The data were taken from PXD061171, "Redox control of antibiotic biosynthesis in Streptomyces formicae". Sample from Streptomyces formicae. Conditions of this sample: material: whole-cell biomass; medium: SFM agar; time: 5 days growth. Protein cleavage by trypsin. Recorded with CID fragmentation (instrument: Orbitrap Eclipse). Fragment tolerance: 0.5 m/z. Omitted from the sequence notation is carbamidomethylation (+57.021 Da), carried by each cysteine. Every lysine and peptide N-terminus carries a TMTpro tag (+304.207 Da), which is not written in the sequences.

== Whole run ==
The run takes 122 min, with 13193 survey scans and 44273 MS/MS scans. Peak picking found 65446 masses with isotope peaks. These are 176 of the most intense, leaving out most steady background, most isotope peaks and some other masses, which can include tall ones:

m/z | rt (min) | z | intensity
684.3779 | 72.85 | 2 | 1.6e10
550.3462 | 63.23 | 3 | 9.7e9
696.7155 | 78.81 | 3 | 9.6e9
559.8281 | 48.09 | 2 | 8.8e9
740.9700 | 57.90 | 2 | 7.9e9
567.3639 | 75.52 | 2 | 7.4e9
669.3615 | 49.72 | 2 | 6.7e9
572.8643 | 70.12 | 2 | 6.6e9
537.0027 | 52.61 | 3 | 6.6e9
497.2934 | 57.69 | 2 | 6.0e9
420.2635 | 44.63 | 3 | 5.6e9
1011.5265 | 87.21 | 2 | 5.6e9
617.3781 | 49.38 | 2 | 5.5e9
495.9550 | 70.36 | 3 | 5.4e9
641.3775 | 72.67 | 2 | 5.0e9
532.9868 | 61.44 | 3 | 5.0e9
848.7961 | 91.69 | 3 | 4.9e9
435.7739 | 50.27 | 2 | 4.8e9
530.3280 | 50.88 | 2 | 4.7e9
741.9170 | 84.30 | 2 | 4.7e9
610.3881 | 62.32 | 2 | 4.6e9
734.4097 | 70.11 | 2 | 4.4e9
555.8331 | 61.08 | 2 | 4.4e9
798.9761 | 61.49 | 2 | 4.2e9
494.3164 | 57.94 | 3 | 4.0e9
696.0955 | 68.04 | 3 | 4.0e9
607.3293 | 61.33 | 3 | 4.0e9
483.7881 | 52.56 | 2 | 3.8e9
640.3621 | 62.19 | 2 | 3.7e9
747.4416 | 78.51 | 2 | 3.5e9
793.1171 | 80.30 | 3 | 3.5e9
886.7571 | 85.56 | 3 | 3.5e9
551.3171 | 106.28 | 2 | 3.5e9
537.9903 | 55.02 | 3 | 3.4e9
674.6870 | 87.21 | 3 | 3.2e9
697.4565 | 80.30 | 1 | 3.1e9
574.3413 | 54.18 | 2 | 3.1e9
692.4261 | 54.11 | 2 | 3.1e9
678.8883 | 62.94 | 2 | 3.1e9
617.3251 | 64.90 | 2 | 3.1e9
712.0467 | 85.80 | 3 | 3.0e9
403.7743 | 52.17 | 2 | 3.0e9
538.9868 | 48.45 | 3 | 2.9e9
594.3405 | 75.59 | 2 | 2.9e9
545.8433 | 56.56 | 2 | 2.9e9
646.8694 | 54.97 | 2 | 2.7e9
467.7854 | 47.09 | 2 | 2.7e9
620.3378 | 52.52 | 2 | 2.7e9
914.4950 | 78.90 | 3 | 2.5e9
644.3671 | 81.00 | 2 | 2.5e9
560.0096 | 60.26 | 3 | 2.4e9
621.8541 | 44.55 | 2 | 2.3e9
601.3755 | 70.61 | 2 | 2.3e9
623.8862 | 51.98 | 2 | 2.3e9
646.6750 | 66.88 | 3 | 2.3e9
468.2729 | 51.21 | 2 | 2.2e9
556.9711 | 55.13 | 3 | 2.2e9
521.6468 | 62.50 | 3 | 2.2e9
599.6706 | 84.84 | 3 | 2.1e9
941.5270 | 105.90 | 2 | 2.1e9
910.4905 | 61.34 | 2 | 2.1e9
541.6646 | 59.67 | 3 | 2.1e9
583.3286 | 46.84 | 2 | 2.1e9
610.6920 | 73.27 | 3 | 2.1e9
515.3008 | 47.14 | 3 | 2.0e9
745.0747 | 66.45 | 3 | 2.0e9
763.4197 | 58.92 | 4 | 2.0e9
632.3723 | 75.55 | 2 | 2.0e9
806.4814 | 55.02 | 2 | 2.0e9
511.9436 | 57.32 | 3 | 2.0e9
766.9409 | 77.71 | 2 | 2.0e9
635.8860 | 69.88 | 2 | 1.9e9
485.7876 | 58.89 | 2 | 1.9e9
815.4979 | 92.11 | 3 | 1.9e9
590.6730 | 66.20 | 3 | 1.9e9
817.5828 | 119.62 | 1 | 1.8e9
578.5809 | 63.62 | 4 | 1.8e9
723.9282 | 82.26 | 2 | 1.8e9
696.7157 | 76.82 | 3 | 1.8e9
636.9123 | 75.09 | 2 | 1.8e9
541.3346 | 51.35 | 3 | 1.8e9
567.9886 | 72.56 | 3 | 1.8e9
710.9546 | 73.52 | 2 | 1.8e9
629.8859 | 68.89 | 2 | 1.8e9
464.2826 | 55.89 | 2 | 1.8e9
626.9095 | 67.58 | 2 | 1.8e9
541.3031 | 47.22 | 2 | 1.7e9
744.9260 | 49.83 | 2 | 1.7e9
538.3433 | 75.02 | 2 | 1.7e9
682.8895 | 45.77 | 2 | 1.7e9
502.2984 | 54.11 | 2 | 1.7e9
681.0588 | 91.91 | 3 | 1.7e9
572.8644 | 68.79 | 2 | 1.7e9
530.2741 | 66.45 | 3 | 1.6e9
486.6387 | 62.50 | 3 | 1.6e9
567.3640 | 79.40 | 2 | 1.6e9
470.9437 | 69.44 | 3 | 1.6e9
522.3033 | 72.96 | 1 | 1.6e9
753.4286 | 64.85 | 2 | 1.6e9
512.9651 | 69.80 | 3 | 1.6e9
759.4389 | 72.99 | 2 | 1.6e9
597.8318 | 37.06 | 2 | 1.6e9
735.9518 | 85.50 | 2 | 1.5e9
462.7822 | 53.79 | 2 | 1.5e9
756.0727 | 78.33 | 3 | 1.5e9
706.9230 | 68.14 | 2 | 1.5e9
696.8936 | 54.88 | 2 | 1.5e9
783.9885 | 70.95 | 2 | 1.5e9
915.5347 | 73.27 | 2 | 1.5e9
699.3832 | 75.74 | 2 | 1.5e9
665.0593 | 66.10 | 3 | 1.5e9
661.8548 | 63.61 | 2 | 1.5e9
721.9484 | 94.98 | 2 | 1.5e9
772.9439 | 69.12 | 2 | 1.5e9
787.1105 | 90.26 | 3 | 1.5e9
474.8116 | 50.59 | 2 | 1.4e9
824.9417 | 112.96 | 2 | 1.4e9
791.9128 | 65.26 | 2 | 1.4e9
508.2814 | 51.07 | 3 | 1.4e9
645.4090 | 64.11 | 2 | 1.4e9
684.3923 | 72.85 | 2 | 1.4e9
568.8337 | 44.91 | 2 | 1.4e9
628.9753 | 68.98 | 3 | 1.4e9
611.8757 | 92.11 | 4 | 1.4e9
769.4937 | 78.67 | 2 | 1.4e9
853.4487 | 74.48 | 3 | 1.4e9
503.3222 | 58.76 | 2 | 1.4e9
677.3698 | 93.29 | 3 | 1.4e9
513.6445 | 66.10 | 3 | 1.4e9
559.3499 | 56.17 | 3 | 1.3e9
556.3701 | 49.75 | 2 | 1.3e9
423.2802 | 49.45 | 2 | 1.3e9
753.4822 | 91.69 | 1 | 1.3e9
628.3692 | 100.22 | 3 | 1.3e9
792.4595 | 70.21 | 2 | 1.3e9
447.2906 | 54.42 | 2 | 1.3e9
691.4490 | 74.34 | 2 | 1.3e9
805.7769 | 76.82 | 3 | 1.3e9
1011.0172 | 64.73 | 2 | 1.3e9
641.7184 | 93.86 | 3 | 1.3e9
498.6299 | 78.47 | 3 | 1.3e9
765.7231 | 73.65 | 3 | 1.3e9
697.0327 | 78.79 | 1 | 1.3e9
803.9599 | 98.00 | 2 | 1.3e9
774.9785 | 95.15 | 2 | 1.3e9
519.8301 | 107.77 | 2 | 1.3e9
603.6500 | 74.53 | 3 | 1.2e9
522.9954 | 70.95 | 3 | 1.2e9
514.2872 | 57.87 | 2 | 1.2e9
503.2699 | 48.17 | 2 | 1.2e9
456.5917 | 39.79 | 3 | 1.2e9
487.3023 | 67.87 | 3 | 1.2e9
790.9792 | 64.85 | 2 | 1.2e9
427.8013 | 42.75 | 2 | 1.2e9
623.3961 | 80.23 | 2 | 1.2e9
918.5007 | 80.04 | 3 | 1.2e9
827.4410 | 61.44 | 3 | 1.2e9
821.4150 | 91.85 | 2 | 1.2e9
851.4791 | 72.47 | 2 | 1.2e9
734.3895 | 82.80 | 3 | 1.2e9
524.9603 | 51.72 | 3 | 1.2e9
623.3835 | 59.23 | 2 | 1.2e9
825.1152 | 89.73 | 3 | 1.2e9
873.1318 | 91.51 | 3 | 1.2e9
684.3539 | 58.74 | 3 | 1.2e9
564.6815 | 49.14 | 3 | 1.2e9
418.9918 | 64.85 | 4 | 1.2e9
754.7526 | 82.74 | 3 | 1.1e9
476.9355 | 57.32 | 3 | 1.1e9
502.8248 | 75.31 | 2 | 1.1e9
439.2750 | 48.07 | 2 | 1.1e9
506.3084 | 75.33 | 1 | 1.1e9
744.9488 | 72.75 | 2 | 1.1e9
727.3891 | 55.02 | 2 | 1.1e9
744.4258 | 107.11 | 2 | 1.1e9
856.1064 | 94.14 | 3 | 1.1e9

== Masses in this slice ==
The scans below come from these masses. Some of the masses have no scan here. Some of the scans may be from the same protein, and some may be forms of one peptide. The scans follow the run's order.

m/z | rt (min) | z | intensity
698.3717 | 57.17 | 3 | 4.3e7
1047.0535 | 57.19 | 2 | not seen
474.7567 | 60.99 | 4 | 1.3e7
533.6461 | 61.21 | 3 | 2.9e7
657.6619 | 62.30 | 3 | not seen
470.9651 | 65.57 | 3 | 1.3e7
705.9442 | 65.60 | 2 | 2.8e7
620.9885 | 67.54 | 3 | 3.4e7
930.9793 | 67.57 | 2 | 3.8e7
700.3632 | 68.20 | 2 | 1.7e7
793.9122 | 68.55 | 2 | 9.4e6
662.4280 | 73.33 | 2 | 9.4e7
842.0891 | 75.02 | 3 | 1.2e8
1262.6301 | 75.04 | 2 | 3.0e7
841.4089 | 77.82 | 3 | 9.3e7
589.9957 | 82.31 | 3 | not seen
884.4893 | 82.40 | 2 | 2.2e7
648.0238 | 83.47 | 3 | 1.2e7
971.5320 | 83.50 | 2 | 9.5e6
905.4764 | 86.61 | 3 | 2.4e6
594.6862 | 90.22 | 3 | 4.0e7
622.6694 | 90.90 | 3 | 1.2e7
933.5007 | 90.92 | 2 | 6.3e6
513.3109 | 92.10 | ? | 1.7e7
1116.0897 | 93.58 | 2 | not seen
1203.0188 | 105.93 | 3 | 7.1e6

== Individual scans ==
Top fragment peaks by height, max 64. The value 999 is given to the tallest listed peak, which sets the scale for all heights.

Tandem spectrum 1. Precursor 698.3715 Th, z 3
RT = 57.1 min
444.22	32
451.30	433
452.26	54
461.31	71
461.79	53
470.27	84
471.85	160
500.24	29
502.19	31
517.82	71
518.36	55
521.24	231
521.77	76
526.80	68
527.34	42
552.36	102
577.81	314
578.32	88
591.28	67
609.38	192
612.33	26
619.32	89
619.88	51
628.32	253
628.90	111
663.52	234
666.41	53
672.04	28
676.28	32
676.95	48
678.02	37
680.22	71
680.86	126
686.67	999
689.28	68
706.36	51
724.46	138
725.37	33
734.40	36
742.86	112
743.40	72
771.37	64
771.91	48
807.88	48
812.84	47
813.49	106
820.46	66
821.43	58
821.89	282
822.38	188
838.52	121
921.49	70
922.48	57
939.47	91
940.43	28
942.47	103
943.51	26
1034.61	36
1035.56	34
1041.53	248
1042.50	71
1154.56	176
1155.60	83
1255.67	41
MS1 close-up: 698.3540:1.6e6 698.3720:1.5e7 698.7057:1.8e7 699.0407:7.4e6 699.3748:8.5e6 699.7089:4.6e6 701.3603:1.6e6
Interpreted peaks:
m/z 451.30: y1 +K
m/z 552.36: y2 +T
m/z 609.38: y3 +G
m/z 724.46: y4 +D
m/z 838.52: y5 +N
m/z 939.47: y6 +T
m/z 470.27: y6^2
m/z 526.80: y7^2 +L
m/z 612.33: b3 +SGY
m/z 813.49: b5 +SN
m/z 942.47: b6 +E
m/z 471.85: b6^2
m/z 1041.53: b7 +V
m/z 521.24: b7^2
m/z 1154.56: b8 +L
m/z 577.81: b8^2
m/z 1255.67: b9 +T
m/z 628.32: b9^2
m/z 742.86: b11^2 +ND
m/z 771.37: b12^2 +G
m/z 821.89: b13^2 +T
m/z 706.36: y4-18
m/z 820.46: y5-18
m/z 921.49: y6-18
m/z 1034.61: y7-18
m/z 619.32: b9-18^2
m/z 452.26: y1 iso1
m/z 725.37: y4 iso1
m/z 940.43: y6 iso1
m/z 943.51: b6 iso1
m/z 1042.50: b7 iso1
m/z 1155.60: b8 iso1
Peptide call: SGYSNEVLTNDGTK [near certain]
From: Membrane protein (KY5_5047, A0A291QF51)

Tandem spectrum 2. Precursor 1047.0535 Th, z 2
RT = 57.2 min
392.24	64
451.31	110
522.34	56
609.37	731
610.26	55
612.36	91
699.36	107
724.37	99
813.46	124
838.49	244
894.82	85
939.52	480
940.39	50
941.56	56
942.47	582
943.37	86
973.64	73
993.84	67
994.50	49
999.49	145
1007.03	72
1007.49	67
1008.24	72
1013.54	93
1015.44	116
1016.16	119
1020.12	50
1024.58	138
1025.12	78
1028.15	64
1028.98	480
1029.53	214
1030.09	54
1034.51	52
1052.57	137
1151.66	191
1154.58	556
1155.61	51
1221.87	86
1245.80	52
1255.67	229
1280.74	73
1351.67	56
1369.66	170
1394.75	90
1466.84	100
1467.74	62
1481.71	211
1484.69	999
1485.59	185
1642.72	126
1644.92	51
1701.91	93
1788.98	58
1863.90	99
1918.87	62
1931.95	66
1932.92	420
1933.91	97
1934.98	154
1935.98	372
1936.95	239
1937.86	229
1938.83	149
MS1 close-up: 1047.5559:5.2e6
The same neutral mass as scan 1, at another charge and at about the same time. The peaks in common include scan 1's b6, b8, b9, y1, y3, y4, y5 and y6.
Interpreted peaks:
m/z 451.31: y1 +K
m/z 609.37: y3 +GT
m/z 724.37: y4 +D
m/z 838.49: y5 +N
m/z 939.52: y6 +T
m/z 1052.57: y7 +L
m/z 1151.66: y8 +V
m/z 1280.74: y9 +E
m/z 1394.75: y10 +N
m/z 1481.71: y11 +S
m/z 1644.92: y12 +Y
m/z 1701.91: y13 +G
m/z 392.24: b1 +S
m/z 612.36: b3 +GY
m/z 699.36: b4 +S
m/z 813.46: b5 +N
m/z 942.47: b6 +E
m/z 1154.58: b8 +VL
m/z 1255.67: b9 +T
m/z 1369.66: b10 +N
m/z 1484.69: b11 +D
m/z 1642.72: b13 +GT
m/z 1034.51: y7-18
m/z 1351.67: b10-18
m/z 1466.84: b11-18
m/z 1013.54: a7
m/z 610.26: y3 iso1
m/z 940.39: y6 iso1
m/z 943.37: b6 iso1
m/z 1155.61: b8 iso1
m/z 1485.59: b11 iso1
Peptide call: SGYSNEVLTNDGTK [near certain]
From: Membrane protein (KY5_5047, A0A291QF51)

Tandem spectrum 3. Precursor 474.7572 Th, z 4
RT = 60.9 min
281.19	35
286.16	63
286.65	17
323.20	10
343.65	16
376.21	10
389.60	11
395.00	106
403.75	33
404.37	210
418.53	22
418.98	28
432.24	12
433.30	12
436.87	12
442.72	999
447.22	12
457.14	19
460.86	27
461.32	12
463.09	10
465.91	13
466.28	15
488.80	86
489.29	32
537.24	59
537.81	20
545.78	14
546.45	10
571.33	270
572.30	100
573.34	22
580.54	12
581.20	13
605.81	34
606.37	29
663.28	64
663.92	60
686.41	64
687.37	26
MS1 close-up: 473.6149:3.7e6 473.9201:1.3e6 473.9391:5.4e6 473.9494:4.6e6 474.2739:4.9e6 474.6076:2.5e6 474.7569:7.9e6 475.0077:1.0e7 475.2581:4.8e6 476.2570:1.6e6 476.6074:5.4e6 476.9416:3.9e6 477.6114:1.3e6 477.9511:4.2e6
Interpreted peaks:
m/z 571.33: y4
m/z 286.16: y4^2
m/z 686.41: y5 +D
m/z 460.86: y7^2 +PH
m/z 488.80: b6^2
m/z 605.81: b8^2 +PH
m/z 442.72: b9^3 +D
m/z 395.00: b4-18^2
m/z 572.30: y4 iso1
m/z 687.37: y5 iso1
Peptide call: TREDGLPHDPWLR [near certain]
From: N-acetyltransferase domain-containing protein (KY5_3304c, A0A291Q9M1)

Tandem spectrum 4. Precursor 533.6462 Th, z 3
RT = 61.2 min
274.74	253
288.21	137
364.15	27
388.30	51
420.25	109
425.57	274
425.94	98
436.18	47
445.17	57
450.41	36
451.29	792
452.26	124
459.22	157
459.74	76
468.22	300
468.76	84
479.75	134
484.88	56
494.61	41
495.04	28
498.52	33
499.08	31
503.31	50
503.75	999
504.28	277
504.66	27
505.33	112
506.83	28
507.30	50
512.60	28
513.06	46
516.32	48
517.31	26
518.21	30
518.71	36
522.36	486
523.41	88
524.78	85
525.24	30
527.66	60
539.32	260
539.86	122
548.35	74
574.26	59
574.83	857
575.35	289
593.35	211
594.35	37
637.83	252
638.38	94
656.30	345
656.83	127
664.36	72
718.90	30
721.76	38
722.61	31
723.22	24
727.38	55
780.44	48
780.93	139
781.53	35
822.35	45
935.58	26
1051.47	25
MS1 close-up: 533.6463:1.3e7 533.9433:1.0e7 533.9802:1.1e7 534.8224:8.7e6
Interpreted peaks:
m/z 451.29: y1 +K
m/z 522.36: y2 +A
m/z 593.35: y3 +A
m/z 664.36: y4 +A
m/z 822.35: b5
m/z 935.58: b6 +L
m/z 468.22: b6^2
m/z 503.75: b7^2 +A
m/z 539.32: b8^2 +A
m/z 574.83: b9^2 +A
m/z 503.31: b2-18
m/z 459.22: b6-18^2
m/z 364.15: a1
m/z 452.26: y1 iso1
m/z 523.41: y2 iso1
m/z 594.35: y3 iso1
Peptide call: SEVDSLAAAK [near certain]
From: CobQ/CobB/MinD/ParA nucleotide binding domain-containing protein (KY5_5862c, A0A291QGF3)

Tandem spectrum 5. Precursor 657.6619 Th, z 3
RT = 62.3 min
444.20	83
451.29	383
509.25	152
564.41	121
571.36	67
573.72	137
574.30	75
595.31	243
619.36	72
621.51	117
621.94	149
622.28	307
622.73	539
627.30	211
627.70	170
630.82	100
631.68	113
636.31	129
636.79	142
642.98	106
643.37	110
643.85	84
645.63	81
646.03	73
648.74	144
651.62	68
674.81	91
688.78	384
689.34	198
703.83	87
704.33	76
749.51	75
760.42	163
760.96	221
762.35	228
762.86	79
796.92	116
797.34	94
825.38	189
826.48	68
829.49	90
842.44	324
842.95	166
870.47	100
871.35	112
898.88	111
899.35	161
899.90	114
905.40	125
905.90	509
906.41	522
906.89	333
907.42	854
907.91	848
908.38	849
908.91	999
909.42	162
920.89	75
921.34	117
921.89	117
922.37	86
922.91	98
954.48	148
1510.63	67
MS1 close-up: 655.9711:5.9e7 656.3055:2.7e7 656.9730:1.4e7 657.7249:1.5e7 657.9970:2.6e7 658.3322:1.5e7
Interpreted peaks:
m/z 595.31: y4
m/z 825.38: y6 +TE
m/z 954.48: y7 +E
m/z 622.73: y9^2 +CE
m/z 1510.63: y12 +PLG
m/z 509.25: b6^2
m/z 573.72: b7^2 +E
m/z 688.78: b9^2 +TE
m/z 762.35: b10^2 +F
m/z 842.44: b11^2 +C
m/z 899.35: b12^2 +I
m/z 870.47: b5-18
m/z 643.37: a3
m/z 651.62: precursor-18^3
m/z 826.48: y6 iso1
Peptide call: RPLGCEETEFCIR [near certain]
From: Putative succinoglycan biosynthesis protein (KY5_1598, A0A291Q544)

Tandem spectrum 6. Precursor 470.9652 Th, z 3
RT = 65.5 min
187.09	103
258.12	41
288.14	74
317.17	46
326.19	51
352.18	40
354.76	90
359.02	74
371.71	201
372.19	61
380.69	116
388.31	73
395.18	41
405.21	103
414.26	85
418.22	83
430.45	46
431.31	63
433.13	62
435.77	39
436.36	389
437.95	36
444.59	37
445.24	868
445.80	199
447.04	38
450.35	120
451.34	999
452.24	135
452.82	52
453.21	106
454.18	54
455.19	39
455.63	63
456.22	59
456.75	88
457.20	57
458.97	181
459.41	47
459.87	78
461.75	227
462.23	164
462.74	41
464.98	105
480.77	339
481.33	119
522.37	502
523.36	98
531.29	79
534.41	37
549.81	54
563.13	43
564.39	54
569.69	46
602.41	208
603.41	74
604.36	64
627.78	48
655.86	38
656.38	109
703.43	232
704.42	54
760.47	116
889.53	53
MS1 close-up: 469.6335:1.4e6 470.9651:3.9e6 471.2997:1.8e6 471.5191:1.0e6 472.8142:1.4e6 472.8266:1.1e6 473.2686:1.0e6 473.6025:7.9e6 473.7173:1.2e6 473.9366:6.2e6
Interpreted peaks:
m/z 451.34: y1 +K
m/z 522.37: y2 +A
m/z 354.76: y4^2 +GE
m/z 405.21: y5^2 +T
m/z 418.22: b1 +L
m/z 531.29: b2 +L
m/z 602.41: b3 +A
m/z 703.43: b4 +T
m/z 352.18: b4^2
m/z 760.47: b5 +G
m/z 380.69: b5^2
m/z 889.53: b6 +E
m/z 445.24: b6^2
m/z 480.77: b7^2 +A
m/z 371.71: b5-18^2
m/z 436.36: b6-18^2
m/z 464.98: precursor-18^3
m/z 452.24: y1 iso1
m/z 523.36: y2 iso1
m/z 603.41: b3 iso1
m/z 704.42: b4 iso1
Peptide call: LLATGEAK [near certain]
From: Beta-ketoacyl-[acyl-carrier-protein] synthase III (fabH, A0A291Q7T2)

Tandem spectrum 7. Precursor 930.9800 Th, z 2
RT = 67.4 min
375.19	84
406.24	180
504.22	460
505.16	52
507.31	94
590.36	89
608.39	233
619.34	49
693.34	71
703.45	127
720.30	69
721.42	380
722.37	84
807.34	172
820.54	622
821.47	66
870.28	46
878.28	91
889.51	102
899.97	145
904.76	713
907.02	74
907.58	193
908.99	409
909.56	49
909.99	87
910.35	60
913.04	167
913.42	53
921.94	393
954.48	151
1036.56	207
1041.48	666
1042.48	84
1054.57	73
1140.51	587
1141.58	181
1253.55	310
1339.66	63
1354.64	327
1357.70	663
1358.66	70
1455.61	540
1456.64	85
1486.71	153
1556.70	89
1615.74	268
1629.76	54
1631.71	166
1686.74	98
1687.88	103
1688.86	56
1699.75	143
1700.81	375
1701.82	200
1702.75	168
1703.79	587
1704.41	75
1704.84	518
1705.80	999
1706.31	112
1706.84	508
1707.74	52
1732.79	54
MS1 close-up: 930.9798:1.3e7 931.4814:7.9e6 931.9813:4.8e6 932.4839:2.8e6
Interpreted peaks:
m/z 375.19: y3 +EAR
m/z 504.22: y4 +E
m/z 619.34: y5 +D
m/z 720.30: y6 +T
m/z 807.34: y7 +S
m/z 954.48: y8 +F
m/z 1041.48: y9 +S
m/z 1140.51: y10 +V
m/z 1253.55: y11 +I
m/z 1354.64: y12 +T
m/z 1455.61: y13 +T
m/z 406.24: b1 +T
m/z 507.31: b2 +T
m/z 608.39: b3 +T
m/z 721.42: b4 +I
m/z 820.54: b5 +V
m/z 907.58: b6 +S
m/z 1054.57: b7 +F
m/z 1357.70: b10 +STD
m/z 1486.71: b11 +E
m/z 1615.74: b12 +E
m/z 1686.74: b13 +A
m/z 590.36: b3-18
m/z 703.45: b4-18
m/z 889.51: b6-18
m/z 1036.56: b7-18
m/z 1339.66: b10-18
m/z 693.34: a4
m/z 921.94: precursor-18^2
m/z 505.16: y4 iso1
m/z 722.37: b4 iso1
m/z 821.47: b5 iso1
m/z 1042.48: y9 iso1
m/z 1358.66: b10 iso1
m/z 1456.64: y13 iso1
m/z 1687.88: b13 iso1
Peptide call: TTTIVSFSTDEEAR [near certain]
From: ornithine aminotransferase (KY5_4935c, A0A291QES3)

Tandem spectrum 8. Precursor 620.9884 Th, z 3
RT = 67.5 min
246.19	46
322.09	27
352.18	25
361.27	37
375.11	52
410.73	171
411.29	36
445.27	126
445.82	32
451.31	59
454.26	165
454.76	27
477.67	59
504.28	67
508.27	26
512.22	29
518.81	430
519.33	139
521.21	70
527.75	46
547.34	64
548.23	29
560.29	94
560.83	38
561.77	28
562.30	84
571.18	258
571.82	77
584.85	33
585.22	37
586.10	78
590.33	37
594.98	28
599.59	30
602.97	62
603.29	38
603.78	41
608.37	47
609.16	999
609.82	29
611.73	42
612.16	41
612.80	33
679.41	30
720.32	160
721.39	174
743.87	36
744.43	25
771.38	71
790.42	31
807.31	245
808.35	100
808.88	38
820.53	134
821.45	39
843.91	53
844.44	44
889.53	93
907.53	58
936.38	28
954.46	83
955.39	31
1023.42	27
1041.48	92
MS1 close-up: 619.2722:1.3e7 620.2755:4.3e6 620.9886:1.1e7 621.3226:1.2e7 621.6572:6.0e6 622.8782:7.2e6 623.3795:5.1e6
Same neutral mass as scan 7, in a different charge state and at about the same time. Shared peaks include scan 7's b4, b5, b6, y4, y6, y7, y8 and y9.
Interpreted peaks:
m/z 246.19: y2 +AR
m/z 504.28: y4 +EE
m/z 720.32: y6 +TD
m/z 807.31: y7 +S
m/z 954.46: y8 +F
m/z 1041.48: y9 +S
m/z 521.21: y9^2
m/z 608.37: b3 +TTT
m/z 721.39: b4 +I
m/z 820.53: b5 +V
m/z 410.73: b5^2
m/z 907.53: b6 +S
m/z 454.26: b6^2
m/z 679.41: b10^2
m/z 743.87: b11^2 +E
m/z 843.91: b13^2 +EA
m/z 590.33: b3-18
m/z 889.53: b6-18
m/z 518.81: b7-18^2
m/z 571.18: y10^2 or b8^2
m/z 808.35: y7 iso1
m/z 821.45: b5 iso1
m/z 955.39: y8 iso1
Peptide call: TTTIVSFSTDEEAR [near certain]
From: ornithine aminotransferase (KY5_4935c, A0A291QES3)

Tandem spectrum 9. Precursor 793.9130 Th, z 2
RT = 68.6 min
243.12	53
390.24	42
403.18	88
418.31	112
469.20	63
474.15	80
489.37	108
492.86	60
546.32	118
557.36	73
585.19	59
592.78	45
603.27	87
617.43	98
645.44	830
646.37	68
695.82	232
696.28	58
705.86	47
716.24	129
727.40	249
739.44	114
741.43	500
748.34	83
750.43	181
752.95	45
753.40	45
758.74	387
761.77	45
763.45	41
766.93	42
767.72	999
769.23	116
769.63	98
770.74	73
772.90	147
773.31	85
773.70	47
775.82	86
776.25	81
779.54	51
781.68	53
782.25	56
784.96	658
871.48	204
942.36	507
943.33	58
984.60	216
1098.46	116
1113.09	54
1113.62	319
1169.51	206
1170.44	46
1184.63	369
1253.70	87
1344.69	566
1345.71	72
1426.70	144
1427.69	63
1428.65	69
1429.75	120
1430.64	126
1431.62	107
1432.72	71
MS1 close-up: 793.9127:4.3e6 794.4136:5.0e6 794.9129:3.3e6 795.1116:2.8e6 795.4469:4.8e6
Interpreted peaks:
m/z 243.12: y2 +HS
m/z 403.18: y3 +C
m/z 474.15: y4 +A
m/z 603.27: y5 +E
m/z 716.24: y6 +I
m/z 942.36: y8 +PE
m/z 1098.46: y10 +GV
m/z 1169.51: y11 +A
m/z 418.31: b1 +L
m/z 489.37: b2 +A
m/z 546.32: b3 +G
m/z 645.44: b4 +V
m/z 871.48: b6 +PE
m/z 984.60: b7 +I
m/z 1113.62: b8 +E
m/z 1184.63: b9 +A
m/z 1344.69: b10 +C
m/z 741.43: b11^2 +H
m/z 390.24: a1
m/z 617.43: a4
m/z 784.96: precursor-18^2
m/z 646.37: b4 iso1
m/z 943.33: y8 iso1
m/z 1170.44: y11 iso1
m/z 1345.71: b10 iso1
Peptide call: LAGVPEIEACHS [near certain]
From: Leucine-responsive regulatory protein, regulator for leucine (Or lrp) regulon and high-affinity branched-chain amino acid transport system (KY5_1167c, A0A291Q3W3)

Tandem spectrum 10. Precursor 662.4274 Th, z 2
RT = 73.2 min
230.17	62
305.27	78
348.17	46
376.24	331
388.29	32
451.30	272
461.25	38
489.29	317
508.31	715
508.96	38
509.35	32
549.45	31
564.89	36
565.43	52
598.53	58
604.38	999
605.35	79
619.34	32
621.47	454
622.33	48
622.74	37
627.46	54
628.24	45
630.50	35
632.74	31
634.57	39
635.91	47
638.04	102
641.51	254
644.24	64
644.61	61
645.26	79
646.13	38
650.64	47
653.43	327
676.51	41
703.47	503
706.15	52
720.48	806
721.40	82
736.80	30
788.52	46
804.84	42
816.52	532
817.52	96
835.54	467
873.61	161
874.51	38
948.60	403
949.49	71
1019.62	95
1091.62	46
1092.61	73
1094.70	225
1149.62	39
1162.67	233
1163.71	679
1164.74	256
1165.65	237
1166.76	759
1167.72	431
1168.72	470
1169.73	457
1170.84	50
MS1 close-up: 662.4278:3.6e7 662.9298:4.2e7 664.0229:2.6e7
Interpreted peaks:
m/z 451.30: y1 +K
m/z 508.31: y2 +G
m/z 621.47: y3 +L
m/z 720.48: y4 +V
m/z 835.54: y5 +D
m/z 948.60: y6 +I
m/z 376.24: b1 +A
m/z 489.29: b2 +I
m/z 604.38: b3 +D
m/z 703.47: b4 +V
m/z 816.52: b5 +L
m/z 873.61: b6 +G
m/z 348.17: a1
m/z 461.25: a2
m/z 788.52: a5
m/z 653.43: precursor-18^2
m/z 605.35: b3 iso1
m/z 622.33: y3 iso1
m/z 721.40: y4 iso1
m/z 874.51: b6 iso1
m/z 949.49: y6 iso1
Peptide call: AIDVLGK [near certain]
From: CobQ/CobB/MinD/ParA nucleotide binding domain-containing protein (KY5_5862c, A0A291QGF3)

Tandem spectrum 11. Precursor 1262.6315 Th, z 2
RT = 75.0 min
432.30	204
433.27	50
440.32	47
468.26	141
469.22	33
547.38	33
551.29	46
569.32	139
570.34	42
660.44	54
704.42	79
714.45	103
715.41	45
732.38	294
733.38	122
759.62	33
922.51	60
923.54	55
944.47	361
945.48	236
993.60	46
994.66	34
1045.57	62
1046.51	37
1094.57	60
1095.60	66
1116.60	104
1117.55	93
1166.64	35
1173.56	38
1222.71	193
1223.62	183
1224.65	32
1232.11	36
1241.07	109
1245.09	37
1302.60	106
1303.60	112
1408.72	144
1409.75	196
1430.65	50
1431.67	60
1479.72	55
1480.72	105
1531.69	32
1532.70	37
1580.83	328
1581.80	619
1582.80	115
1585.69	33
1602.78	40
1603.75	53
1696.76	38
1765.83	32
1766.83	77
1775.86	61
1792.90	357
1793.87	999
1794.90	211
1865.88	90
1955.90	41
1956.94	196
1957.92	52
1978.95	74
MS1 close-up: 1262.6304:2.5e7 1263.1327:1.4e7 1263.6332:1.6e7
Interpreted peaks:
m/z 432.30: y4
m/z 547.38: y5 +D
m/z 660.44: y6 +I
m/z 759.62: y7 +V
m/z 922.51: y8 +Y
m/z 993.60: y9 +A
m/z 1094.57: y10 +T
m/z 1222.71: y12 +GA
m/z 1408.72: y14 +GE
m/z 1479.72: y15 +A
m/z 1580.83: y16 +T
m/z 1792.90: y18 +PD
m/z 1955.90: y19 +Y
m/z 468.26: b1 +Y
m/z 569.32: b2 +T
m/z 732.38: b3 +Y
m/z 944.47: b5 +PD
m/z 1045.57: b6 +T
m/z 1116.60: b7 +A
m/z 1173.56: b8 +G
m/z 1302.60: b9 +E
m/z 1430.65: b11 +GA
m/z 1531.69: b12 +T
m/z 1602.78: b13 +A
m/z 1765.83: b14 +Y
m/z 1775.86: y18-17
m/z 551.29: b2-18
m/z 714.45: b3-18
m/z 440.32: a1
m/z 704.42: a3
m/z 433.27: y4 iso1
m/z 469.22: b1 iso1
m/z 570.34: b2 iso1
m/z 733.38: b3 iso1
m/z 945.48: b5 iso1
m/z 994.66: y9 iso1
m/z 1046.51: b6 iso1
m/z 1117.55: b7 iso1
m/z 1223.62: y12 iso1
m/z 1532.70: b12 iso1
Peptide call: YTYPDTAGEGATAYVIDTGVR [near certain]
From: Alkaline serine exoprotease A (KY5_6331, A0A291QHZ8)

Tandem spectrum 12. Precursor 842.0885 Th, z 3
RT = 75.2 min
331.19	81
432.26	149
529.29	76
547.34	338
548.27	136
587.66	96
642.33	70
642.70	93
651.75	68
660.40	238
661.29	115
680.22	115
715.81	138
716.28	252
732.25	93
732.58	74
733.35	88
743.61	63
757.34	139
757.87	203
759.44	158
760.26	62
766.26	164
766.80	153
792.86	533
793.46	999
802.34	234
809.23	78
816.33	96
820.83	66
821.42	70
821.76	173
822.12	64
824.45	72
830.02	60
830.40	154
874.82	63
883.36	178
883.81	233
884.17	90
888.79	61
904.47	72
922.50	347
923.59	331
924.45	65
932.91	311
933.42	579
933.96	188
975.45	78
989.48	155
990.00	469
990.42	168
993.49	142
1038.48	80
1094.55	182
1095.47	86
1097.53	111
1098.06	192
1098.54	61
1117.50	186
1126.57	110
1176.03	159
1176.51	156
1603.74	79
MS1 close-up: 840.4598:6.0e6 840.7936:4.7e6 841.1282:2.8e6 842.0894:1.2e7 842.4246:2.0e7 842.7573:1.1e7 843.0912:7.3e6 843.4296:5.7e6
The same neutral mass as scan 11, at another charge and at about the same time. Shared peaks include that scan's b3, y4, y5, y6, y7, y8, y9 and y10.
Interpreted peaks:
m/z 331.19: y3 +GVR
m/z 432.26: y4 +T
m/z 547.34: y5 +D
m/z 660.40: y6 +I
m/z 759.44: y7 +V
m/z 922.50: y8 +Y
m/z 993.49: y9 +A
m/z 1094.55: y10 +T
m/z 732.58: b3 +YTY
m/z 680.22: b10^2
m/z 716.28: b11^2 +A
m/z 766.26: b12^2 +T
m/z 802.34: b13^2 +A
m/z 883.81: b14^2 +Y
m/z 933.42: b15^2 +V
m/z 989.48: b16^2 +I
m/z 1097.53: b18^2 +DT
m/z 1176.03: b20^2 +GV
m/z 529.29: y5-18
m/z 642.33: y6-18
m/z 904.47: y8-18
m/z 975.45: y9-18
m/z 757.34: b12-18^2
m/z 792.86: b13-18^2
m/z 548.27: y5 iso1
m/z 661.29: y6 iso1
m/z 760.26: y7 iso1
m/z 1095.47: y10 iso1
Peptide call: YTYPDTAGEGATAYVIDTGVR [very likely]
From: Alkaline serine exoprotease A (KY5_6331, A0A291QHZ8)

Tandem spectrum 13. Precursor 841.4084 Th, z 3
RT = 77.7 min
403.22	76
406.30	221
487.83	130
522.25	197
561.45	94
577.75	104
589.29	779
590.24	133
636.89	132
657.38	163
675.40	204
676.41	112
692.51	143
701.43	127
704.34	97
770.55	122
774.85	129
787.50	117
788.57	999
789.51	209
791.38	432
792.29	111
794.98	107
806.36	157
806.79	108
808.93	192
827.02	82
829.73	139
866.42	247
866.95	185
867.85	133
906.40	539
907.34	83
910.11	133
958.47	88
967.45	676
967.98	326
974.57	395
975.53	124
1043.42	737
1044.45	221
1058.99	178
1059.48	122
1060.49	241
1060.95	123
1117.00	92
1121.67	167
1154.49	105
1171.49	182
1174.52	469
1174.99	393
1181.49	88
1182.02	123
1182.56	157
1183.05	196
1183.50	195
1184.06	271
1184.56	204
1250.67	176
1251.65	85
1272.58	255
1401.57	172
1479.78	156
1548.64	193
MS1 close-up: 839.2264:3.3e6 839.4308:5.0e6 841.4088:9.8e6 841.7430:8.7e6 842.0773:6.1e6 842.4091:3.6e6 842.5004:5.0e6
Interpreted peaks:
m/z 403.22: y3 +LDR
m/z 589.29: y5 +GE
m/z 704.34: y6 +D
m/z 791.38: y7 +S
m/z 906.40: y8 +D
m/z 1043.42: y9 +H
m/z 522.25: y9^2
m/z 1171.49: y10 +Q
m/z 1272.58: y11 +T
m/z 636.89: y11^2
m/z 1401.57: y12 +E
m/z 701.43: y12^2
m/z 1548.64: y13 +F
m/z 774.85: y13^2
m/z 1058.99: y18^2
m/z 406.30: b1 +T
m/z 675.40: b4 +PAT
m/z 788.57: b5 +I
m/z 974.57: b6 +W
m/z 1121.67: b7 +F
m/z 1250.67: b8 +E
m/z 1479.78: b10 +TQ
m/z 808.93: b11^2 +H
m/z 866.42: b12^2 +D
m/z 910.11: b13^2 +S
m/z 967.45: b14^2 +D
m/z 1060.49: b16^2 +GE
m/z 1117.00: b17^2 +L
m/z 1174.52: b18^2 +D
m/z 1154.49: y10-17
m/z 657.38: b4-18
m/z 770.55: b5-18
m/z 958.47: b14-18^2
m/z 590.24: y5 iso1
m/z 789.51: b5 iso1
m/z 792.29: y7 iso1
m/z 907.34: y8 iso1
m/z 975.53: b6 iso1
m/z 1044.45: y9 iso1
m/z 1251.65: b8 iso1
Peptide call: TPATIWFETQHDSDGELDR [near certain]
From: Putative ABC transporter ATP-binding protein (KY5_7779, A0A291QMP8)

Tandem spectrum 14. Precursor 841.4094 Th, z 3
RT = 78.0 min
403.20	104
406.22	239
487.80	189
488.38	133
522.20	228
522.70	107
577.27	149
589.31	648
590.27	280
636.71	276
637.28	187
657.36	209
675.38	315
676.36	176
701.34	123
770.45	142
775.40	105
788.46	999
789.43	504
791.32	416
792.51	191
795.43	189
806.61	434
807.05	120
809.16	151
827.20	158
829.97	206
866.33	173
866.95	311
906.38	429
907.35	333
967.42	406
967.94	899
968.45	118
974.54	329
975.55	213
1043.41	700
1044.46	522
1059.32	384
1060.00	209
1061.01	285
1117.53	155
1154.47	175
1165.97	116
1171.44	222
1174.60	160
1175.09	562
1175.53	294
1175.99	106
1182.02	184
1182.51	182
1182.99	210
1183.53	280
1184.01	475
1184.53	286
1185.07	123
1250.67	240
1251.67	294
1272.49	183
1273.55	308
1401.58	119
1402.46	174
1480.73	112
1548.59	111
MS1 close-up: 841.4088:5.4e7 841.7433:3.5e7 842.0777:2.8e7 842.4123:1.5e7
The same precursor as scan 13 and at about the same time. The peaks in common include scan 13's y9^2, y10, y11, y11^2, y12, y12^2, y13 and y18^2.
Interpreted peaks:
m/z 403.20: y3 +LDR
m/z 589.31: y5 +GE
m/z 791.32: y7 +SD
m/z 906.38: y8 +D
m/z 1043.41: y9 +H
m/z 522.20: y9^2
m/z 1171.44: y10 +Q
m/z 1272.49: y11 +T
m/z 636.71: y11^2
m/z 1401.58: y12 +E
m/z 701.34: y12^2
m/z 1548.59: y13 +F
m/z 1059.32: y18^2
m/z 406.22: b1 +T
m/z 675.38: b4 +PAT
m/z 788.46: b5 +I
m/z 974.54: b6 +W
m/z 1250.67: b8 +FE
m/z 809.16: b11^2 +TQH
m/z 866.33: b12^2 +D
m/z 967.94: b14^2 +SD
m/z 1117.53: b17^2 +GEL
m/z 1174.60: b18^2 +D
m/z 1154.47: y10-17
m/z 577.27: y10-18^2
m/z 657.36: b4-18
m/z 770.45: b5-18
m/z 590.27: y5 iso1
m/z 789.43: b5 iso1
m/z 792.51: y7 iso1
m/z 975.55: b6 iso1
m/z 1044.46: y9 iso1
Peptide call: TPATIWFETQHDSDGELDR [near certain]
From: Putative ABC transporter ATP-binding protein (KY5_7779, A0A291QMP8)

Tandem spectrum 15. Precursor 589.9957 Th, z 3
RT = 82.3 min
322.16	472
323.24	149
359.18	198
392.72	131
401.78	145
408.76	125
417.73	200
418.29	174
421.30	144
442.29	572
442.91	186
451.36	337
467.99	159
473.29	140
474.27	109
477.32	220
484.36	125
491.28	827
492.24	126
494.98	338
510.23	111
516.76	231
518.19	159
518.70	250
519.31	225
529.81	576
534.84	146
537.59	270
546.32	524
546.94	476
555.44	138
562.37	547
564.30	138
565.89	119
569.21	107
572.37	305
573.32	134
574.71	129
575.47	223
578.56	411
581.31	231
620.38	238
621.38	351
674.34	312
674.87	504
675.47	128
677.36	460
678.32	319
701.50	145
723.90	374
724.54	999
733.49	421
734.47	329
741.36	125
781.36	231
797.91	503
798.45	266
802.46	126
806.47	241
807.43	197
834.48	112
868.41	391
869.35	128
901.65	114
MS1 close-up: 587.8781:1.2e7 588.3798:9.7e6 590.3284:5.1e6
Interpreted peaks:
m/z 322.16: y2 +FR
m/z 421.30: y3 +V
m/z 677.36: y6 +GQA
m/z 806.47: y7 +E
m/z 467.99: y8^2 +Q
m/z 518.19: y9^2 +T
m/z 733.49: b4
m/z 834.48: b5 +T
m/z 546.32: b7^2 +QE
m/z 674.34: b10^2 +GQA
m/z 723.90: b11^2 +V
m/z 797.91: b12^2 +F
m/z 574.71: y10^2 or b8^2
m/z 620.38: y5 or b3
Peptide call: FPAITQEGQAVFR [very likely]
From: Beta-ketoacyl-[acyl-carrier-protein] synthase III (fabH, A0A291Q7T2)

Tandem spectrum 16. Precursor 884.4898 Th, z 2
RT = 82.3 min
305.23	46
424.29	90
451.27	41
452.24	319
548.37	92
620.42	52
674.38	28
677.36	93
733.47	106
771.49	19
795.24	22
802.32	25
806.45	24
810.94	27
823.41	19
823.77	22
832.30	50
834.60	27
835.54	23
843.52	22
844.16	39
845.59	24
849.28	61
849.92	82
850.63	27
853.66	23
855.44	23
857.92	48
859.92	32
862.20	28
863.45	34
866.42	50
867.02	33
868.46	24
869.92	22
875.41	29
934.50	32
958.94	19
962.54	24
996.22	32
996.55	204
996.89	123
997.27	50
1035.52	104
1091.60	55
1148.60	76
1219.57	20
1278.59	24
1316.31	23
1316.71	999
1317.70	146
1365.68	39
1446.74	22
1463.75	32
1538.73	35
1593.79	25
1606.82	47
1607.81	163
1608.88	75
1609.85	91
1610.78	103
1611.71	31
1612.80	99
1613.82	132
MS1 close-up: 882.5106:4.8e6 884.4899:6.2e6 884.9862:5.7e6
The same neutral mass as scan 15, in a different charge state and at about the same time. The peaks in common include that scan's b4, b5 and y6.
Interpreted peaks:
m/z 677.36: y6
m/z 934.50: y8 +QE
m/z 1035.52: y9 +T
m/z 1219.57: y11 +AI
m/z 1316.71: y12 +P
m/z 452.24: b1 +F
m/z 733.47: b4 +PAI
m/z 834.60: b5 +T
m/z 962.54: b6 +Q
m/z 1091.60: b7 +E
m/z 1446.74: b11
m/z 1593.79: b12 +F
m/z 305.23: y2-17
m/z 424.29: a1
m/z 1317.70: y12 iso1
Peptide call: FPAITQEGQAVFR [near certain]
From: Beta-ketoacyl-[acyl-carrier-protein] synthase III (fabH, A0A291Q7T2)

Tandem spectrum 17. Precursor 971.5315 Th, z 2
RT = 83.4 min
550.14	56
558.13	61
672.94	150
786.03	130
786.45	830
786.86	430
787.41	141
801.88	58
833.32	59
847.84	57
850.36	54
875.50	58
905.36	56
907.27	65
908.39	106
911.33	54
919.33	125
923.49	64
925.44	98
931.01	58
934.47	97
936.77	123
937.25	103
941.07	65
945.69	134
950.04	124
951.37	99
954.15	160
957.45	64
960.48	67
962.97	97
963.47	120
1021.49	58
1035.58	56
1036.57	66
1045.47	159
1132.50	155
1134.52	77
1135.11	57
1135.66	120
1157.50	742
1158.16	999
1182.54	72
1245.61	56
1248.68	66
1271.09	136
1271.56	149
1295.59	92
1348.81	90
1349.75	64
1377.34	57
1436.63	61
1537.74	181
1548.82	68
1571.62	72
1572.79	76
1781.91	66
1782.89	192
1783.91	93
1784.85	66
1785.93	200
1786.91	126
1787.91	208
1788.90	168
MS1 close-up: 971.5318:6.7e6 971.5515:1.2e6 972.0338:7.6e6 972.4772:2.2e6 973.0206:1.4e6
Interpreted peaks:
m/z 850.36: y8
m/z 907.27: y9 +G
m/z 1134.52: y11 +NL
m/z 1348.81: y13 +TI
m/z 1035.58: b7
m/z 833.32: y8-17
m/z 905.36: b6-17
m/z 1135.66: a9
m/z 963.47: precursor-17^2
m/z 1349.75: y13 iso1
Peptide call: TTSTINLGAALAEYGR [very likely]
From: ParA family protein (J4032_24880, A0ABY3WNR8)

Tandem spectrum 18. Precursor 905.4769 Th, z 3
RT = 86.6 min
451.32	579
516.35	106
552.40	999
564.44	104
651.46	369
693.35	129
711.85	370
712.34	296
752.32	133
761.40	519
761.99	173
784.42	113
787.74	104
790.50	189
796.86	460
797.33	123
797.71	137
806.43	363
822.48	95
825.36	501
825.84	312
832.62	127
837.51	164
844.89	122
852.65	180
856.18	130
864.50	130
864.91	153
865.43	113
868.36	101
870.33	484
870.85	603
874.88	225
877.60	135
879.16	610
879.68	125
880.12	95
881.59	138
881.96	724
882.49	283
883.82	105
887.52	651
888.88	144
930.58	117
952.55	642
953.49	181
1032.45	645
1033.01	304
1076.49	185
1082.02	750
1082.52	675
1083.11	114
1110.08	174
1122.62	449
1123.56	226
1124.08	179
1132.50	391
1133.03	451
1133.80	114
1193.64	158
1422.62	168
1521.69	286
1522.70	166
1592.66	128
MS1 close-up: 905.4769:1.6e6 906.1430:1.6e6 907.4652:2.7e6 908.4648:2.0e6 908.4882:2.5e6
Interpreted peaks:
m/z 451.32: y1 +K
m/z 552.40: y2 +T
m/z 651.46: y3 +V
m/z 837.51: y4 +W
m/z 952.55: y5 +D
m/z 1122.62: y7 +GI
m/z 1193.64: y8 +A
m/z 864.50: b6
m/z 1422.62: b11
m/z 711.85: b11^2
m/z 1521.69: b12 +V
m/z 761.40: b12^2
m/z 1592.66: b13 +A
m/z 796.86: b13^2
m/z 825.84: b14^2 +G
m/z 881.96: b15^2 +I
m/z 1032.45: b17^2 +DW
m/z 1082.02: b18^2 +V
m/z 1133.03: b19^2 +T
m/z 930.58: b16-18^2
m/z 953.49: y5 iso1
m/z 1123.56: y7 iso1
m/z 1522.70: b12 iso1
Peptide call: DDQGSGTTEQVVAGIDWVTK [near certain]
From: Alkaline serine exoprotease A (KY5_6331, A0A291QHZ8)

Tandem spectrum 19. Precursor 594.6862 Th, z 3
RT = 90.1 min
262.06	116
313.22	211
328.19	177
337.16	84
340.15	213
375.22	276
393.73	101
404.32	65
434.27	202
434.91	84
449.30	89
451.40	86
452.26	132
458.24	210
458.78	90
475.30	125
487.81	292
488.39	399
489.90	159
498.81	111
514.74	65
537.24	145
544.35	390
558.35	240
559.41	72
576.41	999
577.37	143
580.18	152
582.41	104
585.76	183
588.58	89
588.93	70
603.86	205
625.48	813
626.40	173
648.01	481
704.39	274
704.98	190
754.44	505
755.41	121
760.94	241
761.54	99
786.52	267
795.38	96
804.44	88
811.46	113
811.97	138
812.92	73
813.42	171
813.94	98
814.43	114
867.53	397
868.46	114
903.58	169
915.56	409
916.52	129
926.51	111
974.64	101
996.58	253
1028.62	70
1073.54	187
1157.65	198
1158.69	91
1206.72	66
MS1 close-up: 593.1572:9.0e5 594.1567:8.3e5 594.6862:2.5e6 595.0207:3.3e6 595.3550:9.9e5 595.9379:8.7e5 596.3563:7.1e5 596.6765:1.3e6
Interpreted peaks:
m/z 262.06: y2 +SR
m/z 375.22: y3 +L
m/z 488.39: y4 +L
m/z 625.48: y5 +H
m/z 313.22: y5^2
m/z 754.44: y6 +E
m/z 867.53: y7 +L
m/z 434.27: y7^2
m/z 996.58: y8 +E
m/z 498.81: y8^2
m/z 1206.72: y10 +PL
m/z 603.86: y10^2
m/z 404.32: b1 +V
m/z 475.30: b2 +A
m/z 576.41: b3 +T
m/z 786.52: b5 +PL
m/z 915.56: b6 +E
m/z 458.24: b6^2
m/z 1028.62: b7 +L
m/z 514.74: b7^2
m/z 1157.65: b8 +E
m/z 648.01: b9^2 +H
m/z 704.39: b10^2 +L
m/z 760.94: b11^2 +L
m/z 804.44: b12^2 +S
m/z 489.90: y8-18^2
m/z 558.35: b3-18
m/z 449.30: b6-18^2
m/z 588.93: precursor-18^3
m/z 559.41: b3-18 iso1
m/z 577.37: b3 iso1
m/z 626.40: y5 iso1
m/z 755.41: y6 iso1
m/z 868.46: y7 iso1
m/z 916.52: b6 iso1
m/z 1158.69: b8 iso1
Peptide call: VATPLELEHLLSR [near certain]
From: Leucine-responsive regulatory protein, regulator for leucine (Or lrp) regulon and high-affinity branched-chain amino acid transport system (KY5_1167c, A0A291Q3W3)

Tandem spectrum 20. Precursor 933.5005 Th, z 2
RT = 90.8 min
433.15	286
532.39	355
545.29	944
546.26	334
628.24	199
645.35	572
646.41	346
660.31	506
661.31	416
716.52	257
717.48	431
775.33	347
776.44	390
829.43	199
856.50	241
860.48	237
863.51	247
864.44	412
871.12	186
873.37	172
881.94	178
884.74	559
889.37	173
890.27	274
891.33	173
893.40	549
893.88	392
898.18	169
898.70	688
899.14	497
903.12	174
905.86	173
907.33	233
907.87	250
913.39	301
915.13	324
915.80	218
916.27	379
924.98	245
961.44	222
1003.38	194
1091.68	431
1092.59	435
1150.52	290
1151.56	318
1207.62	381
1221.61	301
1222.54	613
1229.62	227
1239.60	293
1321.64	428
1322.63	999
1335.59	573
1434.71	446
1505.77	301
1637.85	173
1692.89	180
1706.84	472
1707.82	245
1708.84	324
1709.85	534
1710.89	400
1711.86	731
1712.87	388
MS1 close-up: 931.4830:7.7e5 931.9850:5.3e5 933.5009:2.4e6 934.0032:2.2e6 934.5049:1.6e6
Interpreted peaks:
m/z 545.29: y5
m/z 660.31: y6 +D
m/z 775.33: y7 +D
m/z 890.27: y8 +D
m/z 1003.38: y9 +L
m/z 1150.52: y10 +F
m/z 1221.61: y11 +A
m/z 717.48: y13^2 +VI
m/z 433.15: b2 +GA
m/z 532.39: b3 +V
m/z 645.35: b4 +I
m/z 716.52: b5 +A
m/z 863.51: b6 +F
m/z 1091.68: b8 +LD
m/z 1321.64: b10 +DD
m/z 873.37: y8-17
m/z 546.26: y5 iso1
m/z 891.33: y8 iso1
Peptide call: GAVIAFLDDDAVAER [near certain]
From: Putative succinoglycan biosynthesis protein (KY5_1598, A0A291Q544)

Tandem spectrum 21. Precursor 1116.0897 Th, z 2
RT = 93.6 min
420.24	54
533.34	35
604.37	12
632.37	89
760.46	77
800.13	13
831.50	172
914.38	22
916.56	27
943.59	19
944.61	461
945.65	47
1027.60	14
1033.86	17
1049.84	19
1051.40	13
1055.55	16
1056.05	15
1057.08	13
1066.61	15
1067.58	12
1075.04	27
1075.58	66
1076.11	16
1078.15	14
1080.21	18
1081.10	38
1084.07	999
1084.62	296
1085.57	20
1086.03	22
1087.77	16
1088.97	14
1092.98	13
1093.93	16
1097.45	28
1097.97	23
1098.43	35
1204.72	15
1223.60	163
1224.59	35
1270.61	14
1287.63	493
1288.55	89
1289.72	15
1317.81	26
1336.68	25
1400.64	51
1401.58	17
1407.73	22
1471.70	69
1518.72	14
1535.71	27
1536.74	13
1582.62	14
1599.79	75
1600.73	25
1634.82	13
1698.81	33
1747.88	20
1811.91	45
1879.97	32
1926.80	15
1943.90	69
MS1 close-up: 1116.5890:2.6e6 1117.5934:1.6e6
Interpreted peaks:
m/z 914.38: y7
m/z 1287.63: y10 +PYL
m/z 1400.64: y11 +I
m/z 1471.70: y12 +A
m/z 1599.79: y13 +Q
m/z 1698.81: y14 +V
m/z 420.24: b1 +D
m/z 533.34: b2 +L
m/z 632.37: b3 +V
m/z 760.46: b4 +Q
m/z 831.50: b5 +A
m/z 944.61: b6 +I
m/z 1204.72: b8 +PY
m/z 1317.81: b9 +L
m/z 1943.90: b14
m/z 604.37: a3
m/z 916.56: a6
m/z 945.65: b6 iso1
m/z 1288.55: y10 iso1
m/z 1401.58: y11 iso1
m/z 1600.73: y13 iso1
Peptide call: DLVQAIPYLNSYM(ox)DIR [near certain]
From: CobQ/CobB/MinD/ParA nucleotide binding domain-containing protein (KY5_5862c, A0A291QGF3)

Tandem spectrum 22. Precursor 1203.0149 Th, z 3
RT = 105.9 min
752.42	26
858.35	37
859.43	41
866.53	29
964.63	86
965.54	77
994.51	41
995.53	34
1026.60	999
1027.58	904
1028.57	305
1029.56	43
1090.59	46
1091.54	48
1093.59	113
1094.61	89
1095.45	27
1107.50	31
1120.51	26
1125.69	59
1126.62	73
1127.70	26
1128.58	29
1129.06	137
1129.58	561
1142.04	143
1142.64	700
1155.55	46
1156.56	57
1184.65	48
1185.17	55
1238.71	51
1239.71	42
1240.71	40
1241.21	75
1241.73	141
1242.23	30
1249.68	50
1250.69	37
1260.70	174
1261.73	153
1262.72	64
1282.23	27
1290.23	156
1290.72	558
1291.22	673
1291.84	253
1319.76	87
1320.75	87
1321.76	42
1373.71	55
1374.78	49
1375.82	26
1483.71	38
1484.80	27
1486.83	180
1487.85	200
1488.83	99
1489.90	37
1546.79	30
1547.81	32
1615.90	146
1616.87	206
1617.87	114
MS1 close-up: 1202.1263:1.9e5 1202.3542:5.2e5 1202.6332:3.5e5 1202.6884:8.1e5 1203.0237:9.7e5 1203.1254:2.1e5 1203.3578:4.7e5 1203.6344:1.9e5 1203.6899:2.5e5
Interpreted peaks:
m/z 1026.60: y10
m/z 1238.71: y12 +LV
m/z 1090.59: b8
m/z 1260.70: b10 +AV
m/z 1373.71: b11 +L
m/z 1486.83: b12 +I
m/z 1615.90: b13 +E
m/z 1290.72: b23^2
m/z 1319.76: y13-18
m/z 1320.75: y13-17
m/z 1239.71: y12 iso1
m/z 1261.73: b10 iso1
m/z 1321.76: y13-17 iso1
m/z 1374.78: b11 iso1
m/z 1487.85: b12 iso1
Peptide call: AAITDNTVAVLIEPIQGEAGVLVPPPGYLAGVR via the M+2 peak [likely]; else AAITDN(deam)TVAVLIEPIQGEAGVLVPPPGYLAGVR via the M+1 peak [long shot]
From: ornithine aminotransferase (KY5_4935c, A0A291QES3)

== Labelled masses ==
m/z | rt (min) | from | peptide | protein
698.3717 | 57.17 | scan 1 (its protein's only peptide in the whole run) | SGYSNEVLTNDGTK | Membrane protein (A0A291QF51) (rests on one peptide)
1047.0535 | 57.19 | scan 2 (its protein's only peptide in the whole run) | SGYSNEVLTNDGTK | Membrane protein (A0A291QF51) (rests on one peptide)
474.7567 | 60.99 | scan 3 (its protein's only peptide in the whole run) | TREDGLPHDPWLR | N-acetyltransferase domain-containing protein (A0A291Q9M1) (rests on one peptide)
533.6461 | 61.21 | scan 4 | SEVDSLAAAK | CobQ/CobB/MinD/ParA nucleotide binding domain-containing protein (A0A291QGF3)
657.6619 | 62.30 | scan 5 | RPLGCEETEFCIR | Putative succinoglycan biosynthesis protein (A0A291Q544)
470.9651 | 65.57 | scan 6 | LLATGEAK | fabH
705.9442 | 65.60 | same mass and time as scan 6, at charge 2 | LLATGEAK | fabH
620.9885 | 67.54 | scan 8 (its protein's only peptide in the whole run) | TTTIVSFSTDEEAR | ornithine aminotransferase (A0A291QES3) (rests on one peptide)
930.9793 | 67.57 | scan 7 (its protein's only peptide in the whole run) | TTTIVSFSTDEEAR | ornithine aminotransferase (A0A291QES3) (rests on one peptide)
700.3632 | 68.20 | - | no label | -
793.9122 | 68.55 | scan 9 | LAGVPEIEACHS | Leucine-responsive regulatory protein, regulator for leucine (Or lrp) regulon and high-affinity branched-chain amino acid transport system (A0A291Q3W3)
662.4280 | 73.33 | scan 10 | AIDVLGK | CobQ/CobB/MinD/ParA nucleotide binding domain-containing protein (A0A291QGF3)
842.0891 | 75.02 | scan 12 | YTYPDTAGEGATAYVIDTGVR | Alkaline serine exoprotease A (A0A291QHZ8)
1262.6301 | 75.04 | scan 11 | YTYPDTAGEGATAYVIDTGVR | Alkaline serine exoprotease A (A0A291QHZ8)
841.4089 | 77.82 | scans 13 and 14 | TPATIWFETQHDSDGELDR | Putative ABC transporter ATP-binding protein (A0A291QMP8)
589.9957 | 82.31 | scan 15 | FPAITQEGQAVFR | fabH
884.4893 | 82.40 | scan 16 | FPAITQEGQAVFR | fabH
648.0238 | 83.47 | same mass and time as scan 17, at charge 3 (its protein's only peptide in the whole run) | TTSTINLGAALAEYGR | ParA family protein (A0ABY3WNR8) (rests on one peptide)
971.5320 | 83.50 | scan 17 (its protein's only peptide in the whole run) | TTSTINLGAALAEYGR | ParA family protein (A0ABY3WNR8) (rests on one peptide)
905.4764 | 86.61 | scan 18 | DDQGSGTTEQVVAGIDWVTK | Alkaline serine exoprotease A (A0A291QHZ8)
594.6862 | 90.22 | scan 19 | VATPLELEHLLSR | Leucine-responsive regulatory protein, regulator for leucine (Or lrp) regulon and high-affinity branched-chain amino acid transport system (A0A291Q3W3)
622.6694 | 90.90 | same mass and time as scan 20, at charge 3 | GAVIAFLDDDAVAER | Putative succinoglycan biosynthesis protein (A0A291Q544)
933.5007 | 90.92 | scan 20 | GAVIAFLDDDAVAER | Putative succinoglycan biosynthesis protein (A0A291Q544)
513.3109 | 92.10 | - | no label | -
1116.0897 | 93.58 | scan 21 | DLVQAIPYLNSYM(ox)DIR | CobQ/CobB/MinD/ParA nucleotide binding domain-containing protein (A0A291QGF3)
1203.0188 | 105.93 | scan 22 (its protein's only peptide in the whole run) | AAITDNTVAVLIEPIQGEAGVLVPPPGYLAGVR via the M+2 peak (uncertain) | ornithine aminotransferase (A0A291QES3) (rests on one peptide)

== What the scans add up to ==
- Scans 4, 10 and 21: 3 peptides of CobQ/CobB/MinD/ParA nucleotide binding domain-containing protein (KY5_5862c, A0A291QGF3). These scans cover residues 191-200, 751-766 and 799-805 of its 1094 residues.
- Scans 5 and 20: 2 peptides of Putative succinoglycan biosynthesis protein (KY5_1598, A0A291Q544). These scans cover residues 85-99 and 188-200 of its 334 residues.
- Scans 6, 15 and 16: 2 peptides of Beta-ketoacyl-[acyl-carrier-protein] synthase III (fabH, A0A291Q7T2). These scans cover residues 216-228 and 302-309 of its 333 residues.
- Scans 7, 8 and 22: 2 peptides of ornithine aminotransferase (KY5_4935c, A0A291QES3). These scans cover residues 158-171 and 194-226 of its 413 residues.
- Scans 9 and 19: 2 peptides of Leucine-responsive regulatory protein, regulator for leucine (Or lrp) regulon and high-affinity branched-chain amino acid transport system (KY5_1167c, A0A291Q3W3). These scans cover residues 84-95 and 108-120 of its 146 residues.
- Scans 11, 12 and 18: 2 peptides of Alkaline serine exoprotease A (KY5_6331, A0A291QHZ8). These scans cover residues 147-167 and 224-243 of its 402 residues.